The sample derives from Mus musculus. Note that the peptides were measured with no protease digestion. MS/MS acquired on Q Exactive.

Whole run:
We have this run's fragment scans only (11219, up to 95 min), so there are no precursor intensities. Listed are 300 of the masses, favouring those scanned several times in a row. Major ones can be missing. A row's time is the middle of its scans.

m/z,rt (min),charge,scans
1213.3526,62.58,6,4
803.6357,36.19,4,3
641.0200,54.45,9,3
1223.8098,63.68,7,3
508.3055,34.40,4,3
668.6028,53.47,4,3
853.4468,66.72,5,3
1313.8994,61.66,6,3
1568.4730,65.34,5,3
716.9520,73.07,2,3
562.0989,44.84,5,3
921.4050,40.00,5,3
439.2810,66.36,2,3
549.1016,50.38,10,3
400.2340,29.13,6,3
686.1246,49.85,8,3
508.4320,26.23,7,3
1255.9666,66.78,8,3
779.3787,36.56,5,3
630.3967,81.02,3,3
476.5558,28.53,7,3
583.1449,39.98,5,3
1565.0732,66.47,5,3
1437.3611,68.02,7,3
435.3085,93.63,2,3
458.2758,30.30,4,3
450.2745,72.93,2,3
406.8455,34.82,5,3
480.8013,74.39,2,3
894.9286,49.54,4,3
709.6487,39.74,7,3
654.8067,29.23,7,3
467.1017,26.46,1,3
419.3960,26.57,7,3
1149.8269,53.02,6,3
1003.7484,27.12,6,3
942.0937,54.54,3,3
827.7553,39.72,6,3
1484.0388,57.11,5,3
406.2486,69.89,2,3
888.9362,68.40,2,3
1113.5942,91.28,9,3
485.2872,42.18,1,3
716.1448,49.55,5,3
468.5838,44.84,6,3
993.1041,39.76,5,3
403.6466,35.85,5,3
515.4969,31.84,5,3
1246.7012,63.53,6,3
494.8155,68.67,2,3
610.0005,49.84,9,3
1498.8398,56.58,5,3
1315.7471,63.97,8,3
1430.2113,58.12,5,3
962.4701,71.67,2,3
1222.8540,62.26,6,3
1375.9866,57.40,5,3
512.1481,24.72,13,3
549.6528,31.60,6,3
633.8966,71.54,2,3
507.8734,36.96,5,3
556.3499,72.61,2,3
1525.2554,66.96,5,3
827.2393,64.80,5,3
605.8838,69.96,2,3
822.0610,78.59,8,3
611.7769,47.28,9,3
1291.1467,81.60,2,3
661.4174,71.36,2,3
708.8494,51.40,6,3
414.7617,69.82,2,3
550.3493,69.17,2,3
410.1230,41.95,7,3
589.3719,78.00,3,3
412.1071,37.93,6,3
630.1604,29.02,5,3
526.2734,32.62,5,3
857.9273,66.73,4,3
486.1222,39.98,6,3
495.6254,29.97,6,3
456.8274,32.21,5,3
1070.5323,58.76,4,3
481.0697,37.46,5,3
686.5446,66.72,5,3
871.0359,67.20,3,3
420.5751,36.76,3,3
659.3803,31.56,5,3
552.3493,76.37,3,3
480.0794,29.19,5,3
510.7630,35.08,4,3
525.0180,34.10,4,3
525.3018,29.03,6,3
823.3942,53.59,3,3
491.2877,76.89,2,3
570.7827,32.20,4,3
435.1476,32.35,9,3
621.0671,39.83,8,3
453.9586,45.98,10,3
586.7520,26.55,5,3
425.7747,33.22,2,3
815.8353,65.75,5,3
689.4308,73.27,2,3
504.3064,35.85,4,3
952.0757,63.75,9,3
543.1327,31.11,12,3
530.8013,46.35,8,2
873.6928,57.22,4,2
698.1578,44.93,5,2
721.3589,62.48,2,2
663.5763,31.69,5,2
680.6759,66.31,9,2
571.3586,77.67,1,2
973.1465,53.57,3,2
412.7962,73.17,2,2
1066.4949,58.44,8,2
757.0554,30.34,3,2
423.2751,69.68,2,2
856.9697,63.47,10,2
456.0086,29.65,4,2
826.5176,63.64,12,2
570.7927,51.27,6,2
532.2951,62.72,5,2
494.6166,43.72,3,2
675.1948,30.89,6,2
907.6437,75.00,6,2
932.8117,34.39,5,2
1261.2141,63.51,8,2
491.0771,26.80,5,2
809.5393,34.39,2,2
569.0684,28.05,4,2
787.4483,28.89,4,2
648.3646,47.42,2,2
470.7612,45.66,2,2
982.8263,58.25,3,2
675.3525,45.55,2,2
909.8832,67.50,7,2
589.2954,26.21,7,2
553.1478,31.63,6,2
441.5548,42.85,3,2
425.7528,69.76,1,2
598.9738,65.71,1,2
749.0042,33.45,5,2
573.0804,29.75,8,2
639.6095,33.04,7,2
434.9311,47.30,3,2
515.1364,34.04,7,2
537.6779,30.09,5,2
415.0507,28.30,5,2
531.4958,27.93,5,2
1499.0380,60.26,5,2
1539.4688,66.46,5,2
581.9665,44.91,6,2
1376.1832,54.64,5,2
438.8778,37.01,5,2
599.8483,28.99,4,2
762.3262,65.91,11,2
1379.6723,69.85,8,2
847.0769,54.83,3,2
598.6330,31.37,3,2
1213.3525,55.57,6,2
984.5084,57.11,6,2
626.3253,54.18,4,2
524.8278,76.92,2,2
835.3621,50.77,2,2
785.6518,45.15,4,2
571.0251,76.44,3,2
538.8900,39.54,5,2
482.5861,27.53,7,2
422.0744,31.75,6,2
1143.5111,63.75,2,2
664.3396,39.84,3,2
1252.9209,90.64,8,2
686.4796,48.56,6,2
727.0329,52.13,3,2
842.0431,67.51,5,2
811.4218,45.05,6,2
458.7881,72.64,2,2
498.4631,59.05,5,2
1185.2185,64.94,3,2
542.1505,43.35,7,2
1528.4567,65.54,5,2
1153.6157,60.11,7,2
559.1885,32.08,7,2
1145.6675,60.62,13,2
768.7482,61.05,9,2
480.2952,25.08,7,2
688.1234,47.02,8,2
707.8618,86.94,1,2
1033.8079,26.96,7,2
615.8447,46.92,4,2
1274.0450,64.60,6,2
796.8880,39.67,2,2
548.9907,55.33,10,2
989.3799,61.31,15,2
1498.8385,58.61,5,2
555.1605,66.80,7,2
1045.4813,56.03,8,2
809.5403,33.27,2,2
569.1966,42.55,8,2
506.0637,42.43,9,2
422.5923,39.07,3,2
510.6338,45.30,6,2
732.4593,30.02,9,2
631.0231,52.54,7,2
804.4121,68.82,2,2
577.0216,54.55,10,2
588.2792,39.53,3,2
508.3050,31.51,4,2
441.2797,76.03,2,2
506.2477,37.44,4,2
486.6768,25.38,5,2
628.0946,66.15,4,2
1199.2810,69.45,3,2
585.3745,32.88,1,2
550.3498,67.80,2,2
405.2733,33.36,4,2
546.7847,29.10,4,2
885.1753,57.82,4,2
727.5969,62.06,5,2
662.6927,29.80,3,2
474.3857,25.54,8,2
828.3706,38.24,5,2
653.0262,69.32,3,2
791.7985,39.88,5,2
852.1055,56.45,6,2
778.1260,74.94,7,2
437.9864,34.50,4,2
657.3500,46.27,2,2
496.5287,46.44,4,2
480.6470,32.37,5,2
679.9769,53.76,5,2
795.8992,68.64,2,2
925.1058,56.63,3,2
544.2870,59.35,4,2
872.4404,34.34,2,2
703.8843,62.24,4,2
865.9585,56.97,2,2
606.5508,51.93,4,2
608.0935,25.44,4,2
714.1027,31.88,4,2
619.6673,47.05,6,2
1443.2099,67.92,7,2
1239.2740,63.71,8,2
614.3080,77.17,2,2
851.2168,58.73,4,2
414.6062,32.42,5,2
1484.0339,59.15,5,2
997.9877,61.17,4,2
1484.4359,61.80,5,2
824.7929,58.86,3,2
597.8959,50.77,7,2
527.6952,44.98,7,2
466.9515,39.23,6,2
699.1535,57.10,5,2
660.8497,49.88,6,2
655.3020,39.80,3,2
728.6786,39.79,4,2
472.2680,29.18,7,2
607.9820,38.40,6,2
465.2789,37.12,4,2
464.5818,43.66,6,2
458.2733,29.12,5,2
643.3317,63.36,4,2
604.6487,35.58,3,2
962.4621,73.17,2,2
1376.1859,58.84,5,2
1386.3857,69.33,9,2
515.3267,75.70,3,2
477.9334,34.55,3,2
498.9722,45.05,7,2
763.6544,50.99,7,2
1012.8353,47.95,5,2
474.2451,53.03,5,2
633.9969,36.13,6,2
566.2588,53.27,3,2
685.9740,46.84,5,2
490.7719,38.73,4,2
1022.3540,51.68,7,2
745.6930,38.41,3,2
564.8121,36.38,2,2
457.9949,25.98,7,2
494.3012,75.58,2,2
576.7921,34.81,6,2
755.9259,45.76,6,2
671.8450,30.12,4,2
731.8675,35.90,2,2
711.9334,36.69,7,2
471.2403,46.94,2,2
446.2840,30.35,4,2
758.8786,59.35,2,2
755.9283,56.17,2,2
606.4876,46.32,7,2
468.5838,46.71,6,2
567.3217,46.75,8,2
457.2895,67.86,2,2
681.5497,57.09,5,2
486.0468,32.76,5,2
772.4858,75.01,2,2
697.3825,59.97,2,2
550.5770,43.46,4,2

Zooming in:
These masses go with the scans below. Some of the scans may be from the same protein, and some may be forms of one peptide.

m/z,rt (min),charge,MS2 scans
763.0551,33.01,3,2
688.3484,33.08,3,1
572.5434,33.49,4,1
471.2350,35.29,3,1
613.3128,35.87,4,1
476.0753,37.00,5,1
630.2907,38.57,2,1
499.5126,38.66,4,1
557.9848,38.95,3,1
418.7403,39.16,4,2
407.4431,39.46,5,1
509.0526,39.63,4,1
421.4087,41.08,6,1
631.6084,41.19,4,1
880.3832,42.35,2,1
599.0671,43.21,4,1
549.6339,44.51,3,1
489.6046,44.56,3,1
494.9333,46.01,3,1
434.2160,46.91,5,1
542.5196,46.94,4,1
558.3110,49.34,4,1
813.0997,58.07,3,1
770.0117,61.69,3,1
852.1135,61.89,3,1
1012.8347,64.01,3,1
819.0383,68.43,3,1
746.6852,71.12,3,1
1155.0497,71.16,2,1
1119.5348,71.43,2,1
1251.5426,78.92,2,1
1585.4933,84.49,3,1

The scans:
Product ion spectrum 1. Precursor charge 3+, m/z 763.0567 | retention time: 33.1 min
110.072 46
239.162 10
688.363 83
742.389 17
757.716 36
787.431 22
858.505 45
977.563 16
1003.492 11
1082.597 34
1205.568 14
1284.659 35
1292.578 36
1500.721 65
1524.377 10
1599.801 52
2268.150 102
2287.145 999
Candidate: LRVSTVTTHSSDSEVPSRVTE - good, 90%
Peak labels: H immonium at 110.072 | y6 at 688.363 | y7 at 787.431 | b8 at 858.505 | b9-H2O at 977.563 | b10 at 1082.597 | y11 at 1205.568 | b12 at 1284.659 | b14 at 1500.721 | b15 at 1599.801 | precursor at 2287.145

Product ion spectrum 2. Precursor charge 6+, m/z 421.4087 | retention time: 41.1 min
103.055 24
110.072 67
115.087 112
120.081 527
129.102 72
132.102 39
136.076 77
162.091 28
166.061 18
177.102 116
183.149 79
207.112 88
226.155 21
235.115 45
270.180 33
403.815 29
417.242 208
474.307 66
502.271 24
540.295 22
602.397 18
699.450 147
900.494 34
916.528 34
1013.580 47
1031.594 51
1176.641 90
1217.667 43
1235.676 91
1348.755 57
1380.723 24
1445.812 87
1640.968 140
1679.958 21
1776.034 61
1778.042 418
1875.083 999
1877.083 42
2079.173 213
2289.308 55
Candidate: FSPIGFPHKRPHFLYPKSRLV - good, 90%
Peak labels: H immonium at 110.072 | F immonium at 120.081 | Y immonium at 136.076 | a2 at 207.112 | PK internal at 226.155 | y4 at 474.307 | y5 at 602.397 | y6 at 699.450 | y13 at 1640.968 | y14 at 1778.042 | y15 at 1875.083 | y17 at 2079.173 | y19 at 2289.308

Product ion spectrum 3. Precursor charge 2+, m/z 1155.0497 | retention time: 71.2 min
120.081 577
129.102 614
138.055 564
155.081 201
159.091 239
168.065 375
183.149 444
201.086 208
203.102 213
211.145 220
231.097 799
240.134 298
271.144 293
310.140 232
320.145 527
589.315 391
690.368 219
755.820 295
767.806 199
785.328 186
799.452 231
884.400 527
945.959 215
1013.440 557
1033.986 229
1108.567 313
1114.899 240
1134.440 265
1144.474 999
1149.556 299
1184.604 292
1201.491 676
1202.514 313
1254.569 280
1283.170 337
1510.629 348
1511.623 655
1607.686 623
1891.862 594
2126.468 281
Candidate: SSWWTHVEMGPPDPILGVTEA - firm, 99%
Peak labels: GP internal at 155.081 | W immonium at 159.091 | PI-CO internal at 183.149 | y2-H2O at 201.086 | TE-CO internal at 203.102 | PI internal at 211.145 | TE internal at 231.097 | PPD internal at 310.140 | y3 at 320.145 | y6 at 589.315 | b13 2+ at 755.820 | b6 at 785.328 | y8 at 799.452 | b7 at 884.400 | b8 at 1013.440 | y11 at 1108.567 | b9 at 1144.474 | b10 at 1201.491 | b13 at 1510.629 | b14 at 1607.686

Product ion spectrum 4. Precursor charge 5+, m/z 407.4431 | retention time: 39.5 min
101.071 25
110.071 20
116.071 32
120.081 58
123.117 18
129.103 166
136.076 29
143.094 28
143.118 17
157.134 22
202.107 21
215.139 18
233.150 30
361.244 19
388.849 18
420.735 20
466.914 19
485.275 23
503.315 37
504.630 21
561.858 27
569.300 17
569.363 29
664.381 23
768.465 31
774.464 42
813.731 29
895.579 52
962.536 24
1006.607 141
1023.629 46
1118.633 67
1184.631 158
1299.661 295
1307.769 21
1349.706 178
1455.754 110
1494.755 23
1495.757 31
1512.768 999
Candidate: INKEIQNAVQGVKHIKTL - good, 90%
Peak labels: Q immonium at 101.071 | H immonium at 110.071 | y2-H2O at 215.139 | y2 at 233.150 | y3 at 361.244 | b7 2+ at 420.735 | b4 at 485.275 | y9-H2O 2+ at 503.315 | y10 2+ at 561.858 | y8 at 895.579 | y9-NH3 at 1006.607 | y9 at 1023.629 | y12 at 1307.769

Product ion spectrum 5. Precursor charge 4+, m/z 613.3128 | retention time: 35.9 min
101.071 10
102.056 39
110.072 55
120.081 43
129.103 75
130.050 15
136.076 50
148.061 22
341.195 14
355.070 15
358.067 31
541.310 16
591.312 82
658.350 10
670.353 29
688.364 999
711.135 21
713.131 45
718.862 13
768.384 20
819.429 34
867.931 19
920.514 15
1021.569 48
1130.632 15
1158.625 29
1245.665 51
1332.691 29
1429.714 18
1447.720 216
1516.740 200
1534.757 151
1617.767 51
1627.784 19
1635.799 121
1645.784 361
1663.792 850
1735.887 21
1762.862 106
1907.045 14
Compared with scan 1, this peptide measures about 163.07 Da heavier. The peaks in common include that scan's y6. Moved by the same mass: scan 1's b8 to 1021.569 (b9 here), b10 to 1245.665 (b11 here), b12 to 1447.720 (b13 here), b14 to 1663.792 (b15 here), b15 to 1762.862 (b16 here).
Candidate: YLRVSTVTTHSSDSEVPSRVTE - good, 90%
Peak labels: E immonium at 102.056 | H immonium at 110.072 | y1-H2O at 130.050 | Y immonium at 136.076 | y1 at 148.061 | PSR internal at 341.195 | PSRVT internal at 541.310 | y5 at 591.312 | y6-H2O at 670.353 | y6 at 688.364 | b21 3+ at 768.384 | b8 at 920.514 | b9 at 1021.569 | a10 at 1130.632 | b10 at 1158.625 | b11 at 1245.665 | b12 at 1332.691 | b13-H2O at 1429.714 | b13 at 1447.720 | b14-H2O at 1516.740 | b14 at 1534.757 | a15 at 1635.799 | b15-H2O at 1645.784 | b15 at 1663.792 | b16 at 1762.862

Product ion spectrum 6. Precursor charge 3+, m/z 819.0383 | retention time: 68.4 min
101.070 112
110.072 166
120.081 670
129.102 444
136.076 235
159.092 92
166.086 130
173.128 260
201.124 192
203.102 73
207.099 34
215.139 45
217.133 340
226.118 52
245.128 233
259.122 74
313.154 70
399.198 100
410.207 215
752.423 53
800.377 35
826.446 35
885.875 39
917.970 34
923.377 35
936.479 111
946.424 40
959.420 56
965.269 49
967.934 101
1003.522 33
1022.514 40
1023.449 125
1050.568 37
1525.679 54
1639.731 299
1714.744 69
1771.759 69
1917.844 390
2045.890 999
Candidate: SLMSPSHYGPPSFHNMFQPFF - good, 90%
Peak labels: Q immonium at 101.070 | H immonium at 110.072 | F immonium at 120.081 | Y immonium at 136.076 | y1 at 166.086 | a2 at 173.128 | b2 at 201.124 | PF-CO internal at 217.133 | QP internal at 226.118 | PF internal at 245.128 | y2 at 313.154 | y3 at 410.207 | b16 2+ at 885.875 | b17 2+ at 959.420 | b18 2+ at 1023.449 | b14 at 1525.679 | b15 at 1639.731 | b17 at 1917.844 | b18 at 2045.890

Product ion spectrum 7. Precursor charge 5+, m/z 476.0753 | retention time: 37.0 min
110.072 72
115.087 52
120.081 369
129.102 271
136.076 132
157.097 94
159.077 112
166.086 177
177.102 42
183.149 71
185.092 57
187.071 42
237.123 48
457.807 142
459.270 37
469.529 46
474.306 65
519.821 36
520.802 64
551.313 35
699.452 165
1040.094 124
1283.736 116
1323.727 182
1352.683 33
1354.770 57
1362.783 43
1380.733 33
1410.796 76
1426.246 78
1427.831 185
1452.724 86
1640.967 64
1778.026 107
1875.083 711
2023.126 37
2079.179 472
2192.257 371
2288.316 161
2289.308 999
Relative to scan 2, the neutral mass is about 147.07 Da lighter. The peaks in common include that scan's y4, y6, y13, y14, y15, y17 and y19.
Candidate: SPIGFPHKRPHFLYPKSRLV - good, 90%
Peak labels: H immonium at 110.072 | F immonium at 120.081 | Y immonium at 136.076 | a2 at 157.097 | b2 at 185.092 | y4 at 474.306 | y6 at 699.452 | y17 2+ at 1040.094 | y13 at 1640.967 | y14 at 1778.026 | y15 at 1875.083 | y17 at 2079.179 | y18 at 2192.257 | y19 at 2289.308

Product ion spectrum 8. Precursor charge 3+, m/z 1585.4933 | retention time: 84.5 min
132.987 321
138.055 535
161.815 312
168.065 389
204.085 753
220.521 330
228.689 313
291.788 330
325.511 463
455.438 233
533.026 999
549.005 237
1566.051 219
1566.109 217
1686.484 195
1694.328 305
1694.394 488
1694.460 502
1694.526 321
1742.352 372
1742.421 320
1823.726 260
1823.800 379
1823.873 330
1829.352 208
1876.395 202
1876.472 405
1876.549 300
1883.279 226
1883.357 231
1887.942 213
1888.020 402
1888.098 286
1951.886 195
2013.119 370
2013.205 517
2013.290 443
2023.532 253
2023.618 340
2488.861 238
Candidate: no peptide assigned

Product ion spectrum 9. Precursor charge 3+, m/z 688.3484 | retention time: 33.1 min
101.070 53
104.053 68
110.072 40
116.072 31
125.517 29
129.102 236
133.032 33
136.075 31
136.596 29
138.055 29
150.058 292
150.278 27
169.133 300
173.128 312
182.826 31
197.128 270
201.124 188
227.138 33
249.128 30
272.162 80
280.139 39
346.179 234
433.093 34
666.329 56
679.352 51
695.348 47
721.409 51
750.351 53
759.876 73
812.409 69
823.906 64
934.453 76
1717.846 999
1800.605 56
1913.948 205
Candidate: SIAITHVHKEEGSEQAPVM - good, 90%
Peak labels: Q immonium at 101.070 | M immonium at 104.053 | H immonium at 110.072 | y1 at 150.058 | PV-CO internal at 169.133 | a2 at 173.128 | PV internal at 197.128 | b2 at 201.124 | y2 at 249.128 | b3 at 272.162 | y3 at 346.179 | b13 2+ at 695.348 | b14 2+ at 759.876 | b15 2+ at 823.906 | b16 at 1717.846 | b18 at 1913.948

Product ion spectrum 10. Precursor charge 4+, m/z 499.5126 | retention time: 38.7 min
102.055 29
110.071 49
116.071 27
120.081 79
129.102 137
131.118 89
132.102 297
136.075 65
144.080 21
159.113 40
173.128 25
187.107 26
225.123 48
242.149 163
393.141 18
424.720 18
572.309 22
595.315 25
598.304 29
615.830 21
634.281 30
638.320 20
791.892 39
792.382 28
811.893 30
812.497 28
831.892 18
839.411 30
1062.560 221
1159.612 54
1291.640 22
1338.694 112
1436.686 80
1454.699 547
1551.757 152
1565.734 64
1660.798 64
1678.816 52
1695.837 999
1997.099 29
Candidate: LQYNDPKRVSHIEDPAL - good, 90%
Peak labels: E immonium at 102.055 | H immonium at 110.071 | y1 at 132.102 | Y immonium at 136.075 | VS-CO internal at 159.113 | VS internal at 187.107 | b2-NH3 at 225.123 | b2 at 242.149 | YND internal at 393.141 | b15 3+ at 598.304 | b5 at 634.281 | b14-H2O 2+ at 839.411 | b11 at 1338.694 | b14-NH3 at 1678.816 | b14 at 1695.837

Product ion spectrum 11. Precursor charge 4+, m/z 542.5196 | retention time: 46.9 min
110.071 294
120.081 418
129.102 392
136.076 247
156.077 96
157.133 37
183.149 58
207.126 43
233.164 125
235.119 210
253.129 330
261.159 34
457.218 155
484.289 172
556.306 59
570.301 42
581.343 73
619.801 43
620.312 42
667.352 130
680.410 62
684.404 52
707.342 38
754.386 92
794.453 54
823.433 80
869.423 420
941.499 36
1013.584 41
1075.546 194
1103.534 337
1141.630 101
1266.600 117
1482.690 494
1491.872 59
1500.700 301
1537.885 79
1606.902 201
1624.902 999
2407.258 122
Candidate: FARELHDPHYFSPIGFPH - firm, 99%
Peak labels: H immonium at 110.071 | F immonium at 120.081 | Y immonium at 136.076 | y1 at 156.077 | y2-H2O at 235.119 | y2 at 253.129 | y4 at 457.218 | y5 at 570.301 | y6 at 667.352 | b11 2+ at 707.342 | b6 at 754.386 | b7 at 869.423 | a9 at 1075.546 | b9 at 1103.534 | b10 at 1266.600 | b12-H2O at 1482.690 | b12 at 1500.700

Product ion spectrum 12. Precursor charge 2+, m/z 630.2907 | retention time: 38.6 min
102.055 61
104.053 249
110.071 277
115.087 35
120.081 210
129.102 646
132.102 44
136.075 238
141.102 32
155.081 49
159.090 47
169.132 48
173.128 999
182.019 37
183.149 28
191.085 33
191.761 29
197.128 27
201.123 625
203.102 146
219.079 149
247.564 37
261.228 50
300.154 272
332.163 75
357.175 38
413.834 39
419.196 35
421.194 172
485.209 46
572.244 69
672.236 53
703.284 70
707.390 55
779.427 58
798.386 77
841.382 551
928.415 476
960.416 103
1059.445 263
Candidate: SLMSPSHYGPPS - firm, 99%
Peak labels: M immonium at 104.053 | H immonium at 110.071 | Y immonium at 136.075 | GP internal at 155.081 | a2 at 173.128 | MS-CO internal at 191.085 | b2 at 201.123 | y2 at 203.102 | MS internal at 219.079 | y3 at 300.154 | b3 at 332.163 | y4 at 357.175 | b4 at 419.196 | y8 2+ at 421.194 | y8 at 841.382 | y9 at 928.415 | b9 at 960.416 | y10 at 1059.445

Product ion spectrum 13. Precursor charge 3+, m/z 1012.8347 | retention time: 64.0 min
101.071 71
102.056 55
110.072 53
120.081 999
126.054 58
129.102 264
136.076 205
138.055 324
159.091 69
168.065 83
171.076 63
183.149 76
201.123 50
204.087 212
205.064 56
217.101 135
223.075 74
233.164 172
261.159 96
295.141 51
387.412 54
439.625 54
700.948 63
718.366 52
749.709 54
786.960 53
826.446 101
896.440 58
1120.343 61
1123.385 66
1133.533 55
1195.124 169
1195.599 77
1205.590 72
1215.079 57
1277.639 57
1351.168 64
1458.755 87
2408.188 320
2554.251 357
Candidate: unidentified

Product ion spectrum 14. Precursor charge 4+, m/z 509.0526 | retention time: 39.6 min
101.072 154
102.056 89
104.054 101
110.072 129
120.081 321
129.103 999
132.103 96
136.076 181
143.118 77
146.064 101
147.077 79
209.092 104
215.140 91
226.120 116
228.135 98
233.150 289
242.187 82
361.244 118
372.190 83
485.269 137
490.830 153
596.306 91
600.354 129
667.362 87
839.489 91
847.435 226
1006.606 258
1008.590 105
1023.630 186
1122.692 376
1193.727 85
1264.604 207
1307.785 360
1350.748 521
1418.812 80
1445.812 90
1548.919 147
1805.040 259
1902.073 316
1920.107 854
Same neutral mass as scan 4, in a different charge state and at about the same time. The peaks in common include that scan's b4, y2, y3, y9 and y12.
Candidate: INKEIQNAVQGVKHIKTL - firm, 99%
Peak labels: Q immonium at 101.072 | E immonium at 102.056 | H immonium at 110.072 | y1 at 132.103 | y2-H2O at 215.140 | b2 at 228.135 | y2 at 233.150 | IK internal at 242.187 | y3 at 361.244 | NKE internal at 372.190 | b4 at 485.269 | y15 2+ at 839.489 | y9-NH3 at 1006.606 | y9 at 1023.630 | y10 at 1122.692 | y11 at 1193.727 | y12 at 1307.785 | y13-NH3 at 1418.812 | y14 at 1548.919 | b17 at 1902.073 | y17 at 1920.107

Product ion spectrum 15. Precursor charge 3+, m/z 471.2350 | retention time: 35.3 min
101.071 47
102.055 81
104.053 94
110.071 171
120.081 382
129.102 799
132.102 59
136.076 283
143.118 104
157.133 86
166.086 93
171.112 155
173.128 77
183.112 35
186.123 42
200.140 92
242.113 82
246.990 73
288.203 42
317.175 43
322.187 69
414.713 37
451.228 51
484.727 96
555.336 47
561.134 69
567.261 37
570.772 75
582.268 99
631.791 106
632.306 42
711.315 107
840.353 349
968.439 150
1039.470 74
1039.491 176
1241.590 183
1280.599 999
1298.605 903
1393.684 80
Candidate: LGTTAKEEMERF - firm, 99%
Peak labels: E immonium at 102.055 | M immonium at 104.053 | F immonium at 120.081 | a2 at 143.118 | y1 at 166.086 | b2 at 171.112 | AK internal at 200.140 | y2 at 322.187 | y3 at 451.228 | y7 2+ at 484.727 | y9 2+ at 570.772 | y4 at 582.268 | y5 at 711.315 | y6 at 840.353 | y7 at 968.439 | y8 at 1039.491 | y10 at 1241.590 | y11-H2O at 1280.599 | y11 at 1298.605

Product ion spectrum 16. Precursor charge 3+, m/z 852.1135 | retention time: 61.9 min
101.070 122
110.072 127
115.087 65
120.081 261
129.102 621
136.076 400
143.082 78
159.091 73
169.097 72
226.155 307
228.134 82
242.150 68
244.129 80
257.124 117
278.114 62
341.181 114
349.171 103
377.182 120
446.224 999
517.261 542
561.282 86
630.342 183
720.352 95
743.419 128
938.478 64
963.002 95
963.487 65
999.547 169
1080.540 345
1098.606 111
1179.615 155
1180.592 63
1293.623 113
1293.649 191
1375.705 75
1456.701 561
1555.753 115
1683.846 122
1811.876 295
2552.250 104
Candidate: AATASQLHSNVVNYVQQILAPKDS - firm, 99%
Peak labels: Q immonium at 101.070 | H immonium at 110.072 | a2 at 115.087 | Y immonium at 136.076 | b2 at 143.082 | AP internal at 169.097 | PK internal at 226.155 | VQ internal at 228.134 | QL internal at 242.150 | b3 at 244.129 | QQ internal at 257.124 | NY internal at 278.114 | PKD internal at 341.181 | y3 at 349.171 | VNY internal at 377.182 | y4 at 446.224 | y5 at 517.261 | y6 at 630.342 | b14-NH3 2+ at 720.352 | y7 at 743.419 | b18 2+ at 963.002 | y9 at 999.547 | b11 at 1080.540 | y10 at 1098.606 | b12 at 1179.615 | b13 at 1293.649 | y12 at 1375.705 | b14 at 1456.701 | b16 at 1683.846 | b17 at 1811.876

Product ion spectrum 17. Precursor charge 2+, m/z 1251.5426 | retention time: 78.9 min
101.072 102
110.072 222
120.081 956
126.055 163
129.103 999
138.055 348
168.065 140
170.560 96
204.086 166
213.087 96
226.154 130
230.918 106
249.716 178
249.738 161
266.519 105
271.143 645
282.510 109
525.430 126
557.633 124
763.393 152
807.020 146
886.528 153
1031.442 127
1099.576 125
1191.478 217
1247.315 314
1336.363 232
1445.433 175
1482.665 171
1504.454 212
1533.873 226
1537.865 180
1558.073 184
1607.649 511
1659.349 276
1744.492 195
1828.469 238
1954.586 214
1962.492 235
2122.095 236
Candidate: unassigned

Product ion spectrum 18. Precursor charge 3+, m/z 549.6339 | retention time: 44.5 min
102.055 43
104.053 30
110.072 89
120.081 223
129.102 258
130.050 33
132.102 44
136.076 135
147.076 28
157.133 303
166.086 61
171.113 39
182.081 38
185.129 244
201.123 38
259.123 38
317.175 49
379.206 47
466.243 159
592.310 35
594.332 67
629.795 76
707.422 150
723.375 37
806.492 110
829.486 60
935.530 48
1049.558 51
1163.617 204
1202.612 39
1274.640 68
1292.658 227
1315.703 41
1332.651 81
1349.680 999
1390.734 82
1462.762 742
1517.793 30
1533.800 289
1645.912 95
Candidate: LALGENNEVLKSGRF - firm, 99%
Peak labels: E immonium at 102.055 | F immonium at 120.081 | a2 at 157.133 | y1 at 166.086 | LG internal at 171.113 | b2 at 185.129 | y3 at 379.206 | y4 at 466.243 | y5 at 594.332 | y6 at 707.422 | y13-NH3 2+ at 723.375 | y7 at 806.492 | y8 at 935.530 | y10 at 1163.617 | y11-H2O at 1274.640 | y11 at 1292.658 | y12-NH3 at 1332.651 | y12 at 1349.680 | y13 at 1462.762 | y14 at 1533.800

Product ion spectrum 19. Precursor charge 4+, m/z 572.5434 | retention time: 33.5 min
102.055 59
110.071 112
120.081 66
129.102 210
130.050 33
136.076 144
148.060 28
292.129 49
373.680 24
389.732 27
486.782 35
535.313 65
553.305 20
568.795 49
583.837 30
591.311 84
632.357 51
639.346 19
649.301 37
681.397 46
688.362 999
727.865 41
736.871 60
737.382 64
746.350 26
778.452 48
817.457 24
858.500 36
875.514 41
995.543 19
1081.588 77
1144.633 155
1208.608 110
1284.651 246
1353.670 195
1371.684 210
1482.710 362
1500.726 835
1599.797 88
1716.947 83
Same neutral mass as scan 1, in a different charge state and at about the same time. Shared peaks include scan 1's b8, b12, b14, b15 and y6.
Candidate: LRVSTVTTHSSDSEVPSRVTE - good, 90%
Peak labels: E immonium at 102.055 | H immonium at 110.071 | y1-H2O at 130.050 | y1 at 148.060 | y5 at 591.311 | y6 at 688.362 | b8 at 858.500 | b12 at 1284.651 | b13-H2O at 1353.670 | b13 at 1371.684 | b14-H2O at 1482.710 | b14 at 1500.726 | b15 at 1599.797

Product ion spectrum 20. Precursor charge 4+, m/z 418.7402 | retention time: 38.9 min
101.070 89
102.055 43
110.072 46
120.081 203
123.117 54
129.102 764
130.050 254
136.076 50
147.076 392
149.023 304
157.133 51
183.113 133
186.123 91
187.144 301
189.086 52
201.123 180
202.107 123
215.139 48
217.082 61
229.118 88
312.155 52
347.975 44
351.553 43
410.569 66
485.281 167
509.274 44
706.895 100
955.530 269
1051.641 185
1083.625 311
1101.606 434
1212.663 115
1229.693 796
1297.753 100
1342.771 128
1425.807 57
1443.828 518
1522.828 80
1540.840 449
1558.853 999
Candidate: LDTIKSNLDRALGKQ - good, 90%
Peak labels: Q immonium at 101.070 | y1-NH3 at 130.050 | y1 at 147.076 | GK internal at 186.123 | TI-CO internal at 187.144 | DT-CO internal at 189.086 | a2 at 201.123 | TI internal at 215.139 | DT internal at 217.082 | b2 at 229.118 | b3-H2O at 312.155 | y11 3+ at 410.569 | y10 at 1101.606 | y11-NH3 at 1212.663 | y11 at 1229.693 | y12 at 1342.771 | y13-H2O at 1425.807 | y13 at 1443.828 | y14-H2O at 1540.840 | y14 at 1558.853

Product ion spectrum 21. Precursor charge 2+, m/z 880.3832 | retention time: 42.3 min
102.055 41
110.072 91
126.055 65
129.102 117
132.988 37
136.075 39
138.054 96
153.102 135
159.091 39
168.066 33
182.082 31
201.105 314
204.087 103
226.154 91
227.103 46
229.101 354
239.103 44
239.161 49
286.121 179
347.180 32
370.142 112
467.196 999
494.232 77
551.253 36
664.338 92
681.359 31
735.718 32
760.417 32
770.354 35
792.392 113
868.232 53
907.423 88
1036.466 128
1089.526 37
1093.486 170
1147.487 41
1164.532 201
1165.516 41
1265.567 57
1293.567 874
Candidate: HVQEGLQDEGAEPMGY - firm, 99%
Peak labels: E immonium at 102.055 | H immonium at 110.072 | Y immonium at 136.075 | y1 at 182.082 | PM-CO internal at 201.105 | EP internal at 227.103 | PM internal at 229.101 | y2 at 239.103 | PMG internal at 286.121 | b3-H2O at 347.180 | y3 at 370.142 | y4 at 467.196 | b4 at 494.232 | b5 at 551.253 | b6 at 664.338 | b7 at 792.392 | b8 at 907.423 | b9 at 1036.466 | b10 at 1093.486 | b11-NH3 at 1147.487 | b11 at 1164.532 | a12 at 1265.567 | b12 at 1293.567

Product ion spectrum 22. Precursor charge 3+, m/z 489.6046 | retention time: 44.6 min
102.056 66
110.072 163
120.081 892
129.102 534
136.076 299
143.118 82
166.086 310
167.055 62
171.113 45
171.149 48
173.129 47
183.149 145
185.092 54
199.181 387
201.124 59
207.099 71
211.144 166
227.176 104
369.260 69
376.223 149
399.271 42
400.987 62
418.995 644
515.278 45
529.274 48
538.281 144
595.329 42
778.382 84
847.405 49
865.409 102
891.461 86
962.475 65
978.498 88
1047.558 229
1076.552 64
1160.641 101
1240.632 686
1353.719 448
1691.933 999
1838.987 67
Candidate: IVYIISAPM[+15.9949]SPLF - good, 95%
Peak labels: F immonium at 120.081 | Y immonium at 136.076 | y1 at 166.086 | b3 at 376.223 | y7 at 778.382 | y8-H2O at 847.405 | y8 at 865.409 | y9 at 978.498 | y12 at 1353.719

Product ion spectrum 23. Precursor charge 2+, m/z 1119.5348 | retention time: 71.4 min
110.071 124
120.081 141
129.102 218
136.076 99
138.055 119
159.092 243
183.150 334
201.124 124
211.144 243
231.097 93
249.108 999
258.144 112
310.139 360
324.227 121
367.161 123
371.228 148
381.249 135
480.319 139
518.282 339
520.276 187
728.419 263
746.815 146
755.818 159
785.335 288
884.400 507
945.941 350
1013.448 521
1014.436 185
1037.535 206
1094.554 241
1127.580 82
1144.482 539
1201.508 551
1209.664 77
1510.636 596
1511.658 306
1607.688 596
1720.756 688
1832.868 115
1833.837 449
Against scan 3, this peptide measures about 71.03 Da lighter. Recurring here: scan 3's b6, b7, b8, b9, b10, b13, b13 2+ and b14. Shifted by that mass: scan 3's y3 to 249.108 (y2 here), y6 to 518.282 (y5 here), y8 to 728.419 (y7 here), y11 to 1037.535 (y10 here).
Candidate: SSWWTHVEMGPPDPILGVTE - firm, 99%
Peak labels: H immonium at 110.071 | W immonium at 159.092 | PI-CO internal at 183.150 | VT internal at 201.124 | PI internal at 211.144 | y2-H2O at 231.097 | y2 at 249.108 | GVT internal at 258.144 | PPD internal at 310.139 | PIL internal at 324.227 | GPPD internal at 367.161 | LGVT internal at 371.228 | PILG internal at 381.249 | PILGV internal at 480.319 | y5 at 518.282 | PPDPI internal at 520.276 | y7 at 728.419 | b13-H2O 2+ at 746.815 | b13 2+ at 755.818 | b6 at 785.335 | b7 at 884.400 | b17 2+ at 945.941 | b8 at 1013.448 | y10 at 1037.535 | y11 at 1094.554 | b9 at 1144.482 | b10 at 1201.508 | b13 at 1510.636 | b14 at 1607.688 | b15 at 1720.756 | b16 at 1833.837

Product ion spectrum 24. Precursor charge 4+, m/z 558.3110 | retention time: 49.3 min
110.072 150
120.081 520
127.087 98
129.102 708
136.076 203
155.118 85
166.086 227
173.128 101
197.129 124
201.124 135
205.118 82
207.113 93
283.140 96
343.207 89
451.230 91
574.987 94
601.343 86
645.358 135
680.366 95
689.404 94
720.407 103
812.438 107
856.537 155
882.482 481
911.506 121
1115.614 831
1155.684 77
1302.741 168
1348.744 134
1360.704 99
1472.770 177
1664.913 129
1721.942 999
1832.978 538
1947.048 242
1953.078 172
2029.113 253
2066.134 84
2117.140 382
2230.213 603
Candidate: LSTKNTILKAYDGRFKDIF - good, 90%
Peak labels: F immonium at 120.081 | Y immonium at 136.076 | y1 at 166.086 | a2 at 173.128 | b2 at 201.124 | b6 at 645.358 | y7 at 882.482 | precursor 2+ at 1115.614 | b12 at 1348.744 | y18 at 2117.140 | precursor at 2230.213

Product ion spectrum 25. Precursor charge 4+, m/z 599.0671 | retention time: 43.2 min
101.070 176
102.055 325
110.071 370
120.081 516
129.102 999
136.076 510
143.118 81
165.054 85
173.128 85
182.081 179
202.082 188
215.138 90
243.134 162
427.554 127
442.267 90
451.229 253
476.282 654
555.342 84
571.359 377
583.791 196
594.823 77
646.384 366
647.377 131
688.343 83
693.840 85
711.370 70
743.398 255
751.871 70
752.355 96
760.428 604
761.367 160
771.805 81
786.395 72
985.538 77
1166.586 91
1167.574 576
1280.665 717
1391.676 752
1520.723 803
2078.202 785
Candidate: IEAHGTGTKVGDPQELNGITRSL - good, 90%
Peak labels: Q immonium at 101.070 | E immonium at 102.055 | H immonium at 110.071 | a2 at 215.138 | b2 at 243.134 | b4 at 451.229 | y4 at 476.282 | y5-H2O at 571.359 | b12 2+ at 583.791 | y6 at 646.384 | y7-NH3 at 743.398 | b15-H2O 2+ at 751.871 | b15-NH3 2+ at 752.355 | y7 at 760.428 | y9-NH3 at 985.538 | b12 at 1166.586 | b14 at 1391.676 | b15 at 1520.723

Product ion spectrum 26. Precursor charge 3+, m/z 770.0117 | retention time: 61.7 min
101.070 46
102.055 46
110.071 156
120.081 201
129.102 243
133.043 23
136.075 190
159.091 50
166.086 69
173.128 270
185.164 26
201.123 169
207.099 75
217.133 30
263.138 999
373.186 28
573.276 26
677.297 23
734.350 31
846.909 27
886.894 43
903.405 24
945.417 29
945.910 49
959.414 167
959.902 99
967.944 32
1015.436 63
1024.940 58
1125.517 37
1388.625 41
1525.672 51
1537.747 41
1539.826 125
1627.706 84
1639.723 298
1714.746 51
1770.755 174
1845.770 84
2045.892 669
Compared with scan 6, the neutral mass is about 147.08 Da lighter. Shared peaks include scan 6's b2, b14, b15, b17 2+, b18 and y1. Moved by the same mass: that scan's b17 to 1770.755 (b16 here).
Candidate: SLMSPSHYGPPSFHNMFQPF - good, 90%
Peak labels: Q immonium at 101.070 | H immonium at 110.071 | F immonium at 120.081 | Y immonium at 136.075 | y1 at 166.086 | a2 at 173.128 | b2 at 201.123 | y2 at 263.138 | y3-H2O at 373.186 | b8 at 903.405 | y16 2+ at 945.417 | b17 2+ at 959.414 | b13 at 1388.625 | b14 at 1525.672 | b15 at 1639.723 | b16 at 1770.755 | b18 at 2045.892

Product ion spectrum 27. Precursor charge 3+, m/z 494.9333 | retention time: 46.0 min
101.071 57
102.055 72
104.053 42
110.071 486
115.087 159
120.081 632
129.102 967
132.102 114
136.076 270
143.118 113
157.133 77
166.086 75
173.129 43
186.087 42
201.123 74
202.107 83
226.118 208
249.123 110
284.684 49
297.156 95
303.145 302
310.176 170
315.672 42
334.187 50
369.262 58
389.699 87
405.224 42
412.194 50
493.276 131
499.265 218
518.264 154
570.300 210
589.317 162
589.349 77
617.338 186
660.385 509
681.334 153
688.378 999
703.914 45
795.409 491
Candidate: VFRDVAPQAPVHF - firm, 99%
Peak labels: Q immonium at 101.071 | H immonium at 110.071 | F immonium at 120.081 | y1 at 166.086 | PQ internal at 226.118 | APQ internal at 297.156 | y2 at 303.145 | PVH internal at 334.187 | y7-NH3 2+ at 389.699 | APVH internal at 405.224 | PQAPV internal at 493.276 | y4 at 499.265 | b4 at 518.264 | y5 at 570.300 | b5 at 617.338 | a6 at 660.385 | y6-NH3 at 681.334 | b6 at 688.378 | y7 at 795.409

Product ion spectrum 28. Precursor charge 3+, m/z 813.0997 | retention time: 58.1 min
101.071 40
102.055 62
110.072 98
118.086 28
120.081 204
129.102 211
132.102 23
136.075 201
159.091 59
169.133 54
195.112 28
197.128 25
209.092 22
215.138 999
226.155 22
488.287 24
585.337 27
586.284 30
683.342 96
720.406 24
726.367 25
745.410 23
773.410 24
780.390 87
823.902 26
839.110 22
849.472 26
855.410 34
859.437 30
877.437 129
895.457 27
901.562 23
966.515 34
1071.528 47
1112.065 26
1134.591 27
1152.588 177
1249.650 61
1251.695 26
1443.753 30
Candidate: KEELHLVMTAPPPPPPPVYEPV - good, 90%
Peak labels: E immonium at 102.055 | H immonium at 110.072 | y1 at 118.086 | Y immonium at 136.075 | PP internal at 195.112 | y2-H2O at 197.128 | y2 at 215.138 | PPPPPV internal at 585.337 | PPVYE internal at 586.284 | b7 at 849.472 | b16-NH3 2+ at 859.437 | b20 2+ at 1112.065 | b10-H2O at 1134.591 | b10 at 1152.588 | b11 at 1249.650 | b13 at 1443.753

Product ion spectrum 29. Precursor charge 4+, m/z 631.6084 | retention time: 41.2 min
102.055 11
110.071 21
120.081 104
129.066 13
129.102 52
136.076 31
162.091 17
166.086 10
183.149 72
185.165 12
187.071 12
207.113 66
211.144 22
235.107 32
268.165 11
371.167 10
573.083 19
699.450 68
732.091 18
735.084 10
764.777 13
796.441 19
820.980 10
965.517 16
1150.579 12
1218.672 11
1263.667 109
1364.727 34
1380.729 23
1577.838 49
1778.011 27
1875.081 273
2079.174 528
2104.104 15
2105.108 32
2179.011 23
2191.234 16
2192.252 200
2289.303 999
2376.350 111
Same neutral mass as scan 2, at another charge and at about the same time. Shared peaks include scan 2's y6, y14, y15, y17 and y19.
Candidate: FSPIGFPHKRPHFLYPKSRLV - good, 90%
Peak labels: H immonium at 110.071 | F immonium at 120.081 | Y immonium at 136.076 | PI-CO internal at 183.149 | a2 at 207.113 | PI internal at 211.144 | b2 at 235.107 | PIG internal at 268.165 | y19 4+ at 573.083 | y6 at 699.450 | y13 2+ at 820.980 | y14 at 1778.011 | y15 at 1875.081 | y17 at 2079.174 | y18 at 2192.252 | y19 at 2289.303 | y20 at 2376.350

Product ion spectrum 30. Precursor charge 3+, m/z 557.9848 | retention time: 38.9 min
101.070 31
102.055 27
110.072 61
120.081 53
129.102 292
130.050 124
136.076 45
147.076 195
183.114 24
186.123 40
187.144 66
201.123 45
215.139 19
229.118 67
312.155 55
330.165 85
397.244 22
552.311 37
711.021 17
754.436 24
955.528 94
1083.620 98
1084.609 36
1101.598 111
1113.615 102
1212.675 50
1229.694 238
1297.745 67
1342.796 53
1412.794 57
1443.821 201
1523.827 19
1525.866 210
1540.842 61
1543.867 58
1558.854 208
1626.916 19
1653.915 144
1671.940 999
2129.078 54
The same neutral mass as scan 20, at another charge and at about the same time. Shared peaks include scan 20's b2, y1, y10, y11, y13 and y14.
Candidate: LDTIKSNLDRALGKQ - good, 90%
Peak labels: Q immonium at 101.070 | y1-NH3 at 130.050 | y1 at 147.076 | GK internal at 186.123 | TI-CO internal at 187.144 | a2 at 201.123 | TI internal at 215.139 | b2 at 229.118 | b3-H2O at 312.155 | b3 at 330.165 | precursor-NH3 3+ at 552.311 | b14-H2O 2+ at 754.436 | y10 at 1101.598 | y11-NH3 at 1212.675 | y11 at 1229.694 | y13 at 1443.821 | b14 at 1525.866 | y14-H2O at 1540.842 | y14 at 1558.854 | precursor at 1671.940

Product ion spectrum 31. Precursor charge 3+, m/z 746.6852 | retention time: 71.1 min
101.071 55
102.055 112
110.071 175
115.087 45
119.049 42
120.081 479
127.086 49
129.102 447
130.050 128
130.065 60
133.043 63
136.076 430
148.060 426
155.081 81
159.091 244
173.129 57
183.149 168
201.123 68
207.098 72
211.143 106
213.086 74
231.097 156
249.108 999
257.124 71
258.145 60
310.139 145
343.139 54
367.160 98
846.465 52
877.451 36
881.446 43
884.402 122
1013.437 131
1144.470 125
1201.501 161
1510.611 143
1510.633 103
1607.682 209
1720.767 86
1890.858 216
Same neutral mass as scan 23, at another charge and at about the same time. Shared peaks include that scan's b7, b8, b9, b10, b13, b14, b15 and y2.
Candidate: SSWWTHVEMGPPDPILGVTE - good, 90%
Peak labels: E immonium at 102.055 | H immonium at 110.071 | GP-CO internal at 127.086 | y1-H2O at 130.050 | y1 at 148.060 | GP internal at 155.081 | W immonium at 159.091 | VT-CO internal at 173.129 | PI-CO internal at 183.149 | VT internal at 201.123 | PI internal at 211.143 | PD internal at 213.086 | y2-H2O at 231.097 | y2 at 249.108 | GVT internal at 258.145 | PPD internal at 310.139 | b3-H2O at 343.139 | GPPD internal at 367.160 | b7 at 884.402 | b8 at 1013.437 | b9 at 1144.470 | b10 at 1201.501 | b13 at 1510.633 | b14 at 1607.682 | b15 at 1720.767 | b17 at 1890.858

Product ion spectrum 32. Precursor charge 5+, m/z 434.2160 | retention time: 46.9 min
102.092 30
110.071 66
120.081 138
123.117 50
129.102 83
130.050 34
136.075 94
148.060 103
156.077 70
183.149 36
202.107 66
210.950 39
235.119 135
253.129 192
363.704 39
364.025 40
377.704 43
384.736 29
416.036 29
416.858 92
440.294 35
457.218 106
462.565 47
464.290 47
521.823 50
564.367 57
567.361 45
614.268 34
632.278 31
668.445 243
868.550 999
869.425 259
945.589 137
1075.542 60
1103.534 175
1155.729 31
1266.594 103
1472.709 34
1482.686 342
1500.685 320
Same neutral mass as scan 11, at another charge and at about the same time. Recurring here: scan 11's b7, b9, b10, b12, y1, y2 and y4.
Candidate: FARELHDPHYFSPIGFPH - good, 90%
Peak labels: H immonium at 110.071 | F immonium at 120.081 | Y immonium at 136.075 | y1 at 156.077 | y2-H2O at 235.119 | y2 at 253.129 | b6 2+ at 377.704 | y4 at 457.218 | PHYFS internal at 632.278 | b7 at 869.425 | a9 at 1075.542 | b9 at 1103.534 | b10 at 1266.594 | a12 at 1472.709 | b12-H2O at 1482.686 | b12 at 1500.685

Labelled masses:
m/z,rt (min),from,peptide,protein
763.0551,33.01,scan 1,LRVSTVTTHSSDSEVPSRVTE,Clu
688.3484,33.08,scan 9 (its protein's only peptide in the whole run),SIAITHVHKEEGSEQAPVM,Mcfd2 (rests on one peptide)
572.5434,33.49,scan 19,LRVSTVTTHSSDSEVPSRVTE,Clu
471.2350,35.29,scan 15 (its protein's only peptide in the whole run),LGTTAKEEMERF,Sdhc (rests on one peptide)
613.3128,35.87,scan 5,YLRVSTVTTHSSDSEVPSRVTE,Clu
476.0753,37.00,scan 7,SPIGFPHKRPHFLYPKSRLV,Clu
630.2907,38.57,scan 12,SLMSPSHYGPPS,Clu
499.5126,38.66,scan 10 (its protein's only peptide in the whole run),LQYNDPKRVSHIEDPAL,Ndufb4 (rests on one peptide)
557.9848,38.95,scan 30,LDTIKSNLDRALGKQ,Idh2
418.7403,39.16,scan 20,LDTIKSNLDRALGKQ,Idh2
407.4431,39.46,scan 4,INKEIQNAVQGVKHIKTL,Clu
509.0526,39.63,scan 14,INKEIQNAVQGVKHIKTL,Clu
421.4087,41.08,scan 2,FSPIGFPHKRPHFLYPKSRLV,Clu
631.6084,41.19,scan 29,FSPIGFPHKRPHFLYPKSRLV,Clu
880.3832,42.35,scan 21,HVQEGLQDEGAEPMGY,Ezr
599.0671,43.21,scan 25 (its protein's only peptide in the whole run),IEAHGTGTKVGDPQELNGITRSL,Fasn (rests on one peptide)
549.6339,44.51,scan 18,LALGENNEVLKSGRF,Got2
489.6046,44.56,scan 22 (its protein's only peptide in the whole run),IVYIISAPM[+15.9949]SPLF,Mfsd1 (rests on one peptide)
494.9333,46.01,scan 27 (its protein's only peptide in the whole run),VFRDVAPQAPVHF,Hint2 (rests on one peptide)
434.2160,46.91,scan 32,FARELHDPHYFSPIGFPH,Clu
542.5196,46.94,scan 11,FARELHDPHYFSPIGFPH,Clu
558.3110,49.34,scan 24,LSTKNTILKAYDGRFKDIF,Idh2
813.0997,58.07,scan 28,KEELHLVMTAPPPPPPPVYEPV,Ezr
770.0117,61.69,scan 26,SLMSPSHYGPPSFHNMFQPF,Clu
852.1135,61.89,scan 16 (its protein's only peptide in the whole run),AATASQLHSNVVNYVQQILAPKDS,Rnpep (rests on one peptide)
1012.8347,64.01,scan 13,unknown,-
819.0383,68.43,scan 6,SLMSPSHYGPPSFHNMFQPFF,Clu
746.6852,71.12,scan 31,SSWWTHVEMGPPDPILGVTE,Got2
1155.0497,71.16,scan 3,SSWWTHVEMGPPDPILGVTEA,Got2
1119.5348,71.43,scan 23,SSWWTHVEMGPPDPILGVTE,Got2
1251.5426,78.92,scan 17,unknown,-
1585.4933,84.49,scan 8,unknown,-

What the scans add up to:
- Scans 1, 2, 4, 5, 6, 7, 11, 12, 14, 19, 26, 29 and 32: 9 peptides of Clusterin (Clu, Q06890). These scans cover residues 41-58, 195-225, 227-247 and 382-403 of its 448 residues.
- Scans 3, 18, 23 and 31: 3 peptides of Aspartate aminotransferase, mitochondrial (Got2, P05202). These scans cover residues 30-50 and 112-126 of its 430 residues.
- Scans 20, 24 and 30: 2 peptides of Isocitrate dehydrogenase [NADP], mitochondrial (Idh2, P54071). These scans cover residues 248-266 and 438-452 of its 452 residues.
- Scans 21 and 28: 2 peptides of Ezrin (Ezr, P26040). These scans cover residues 460-481 and 484-499 of its 586 residues.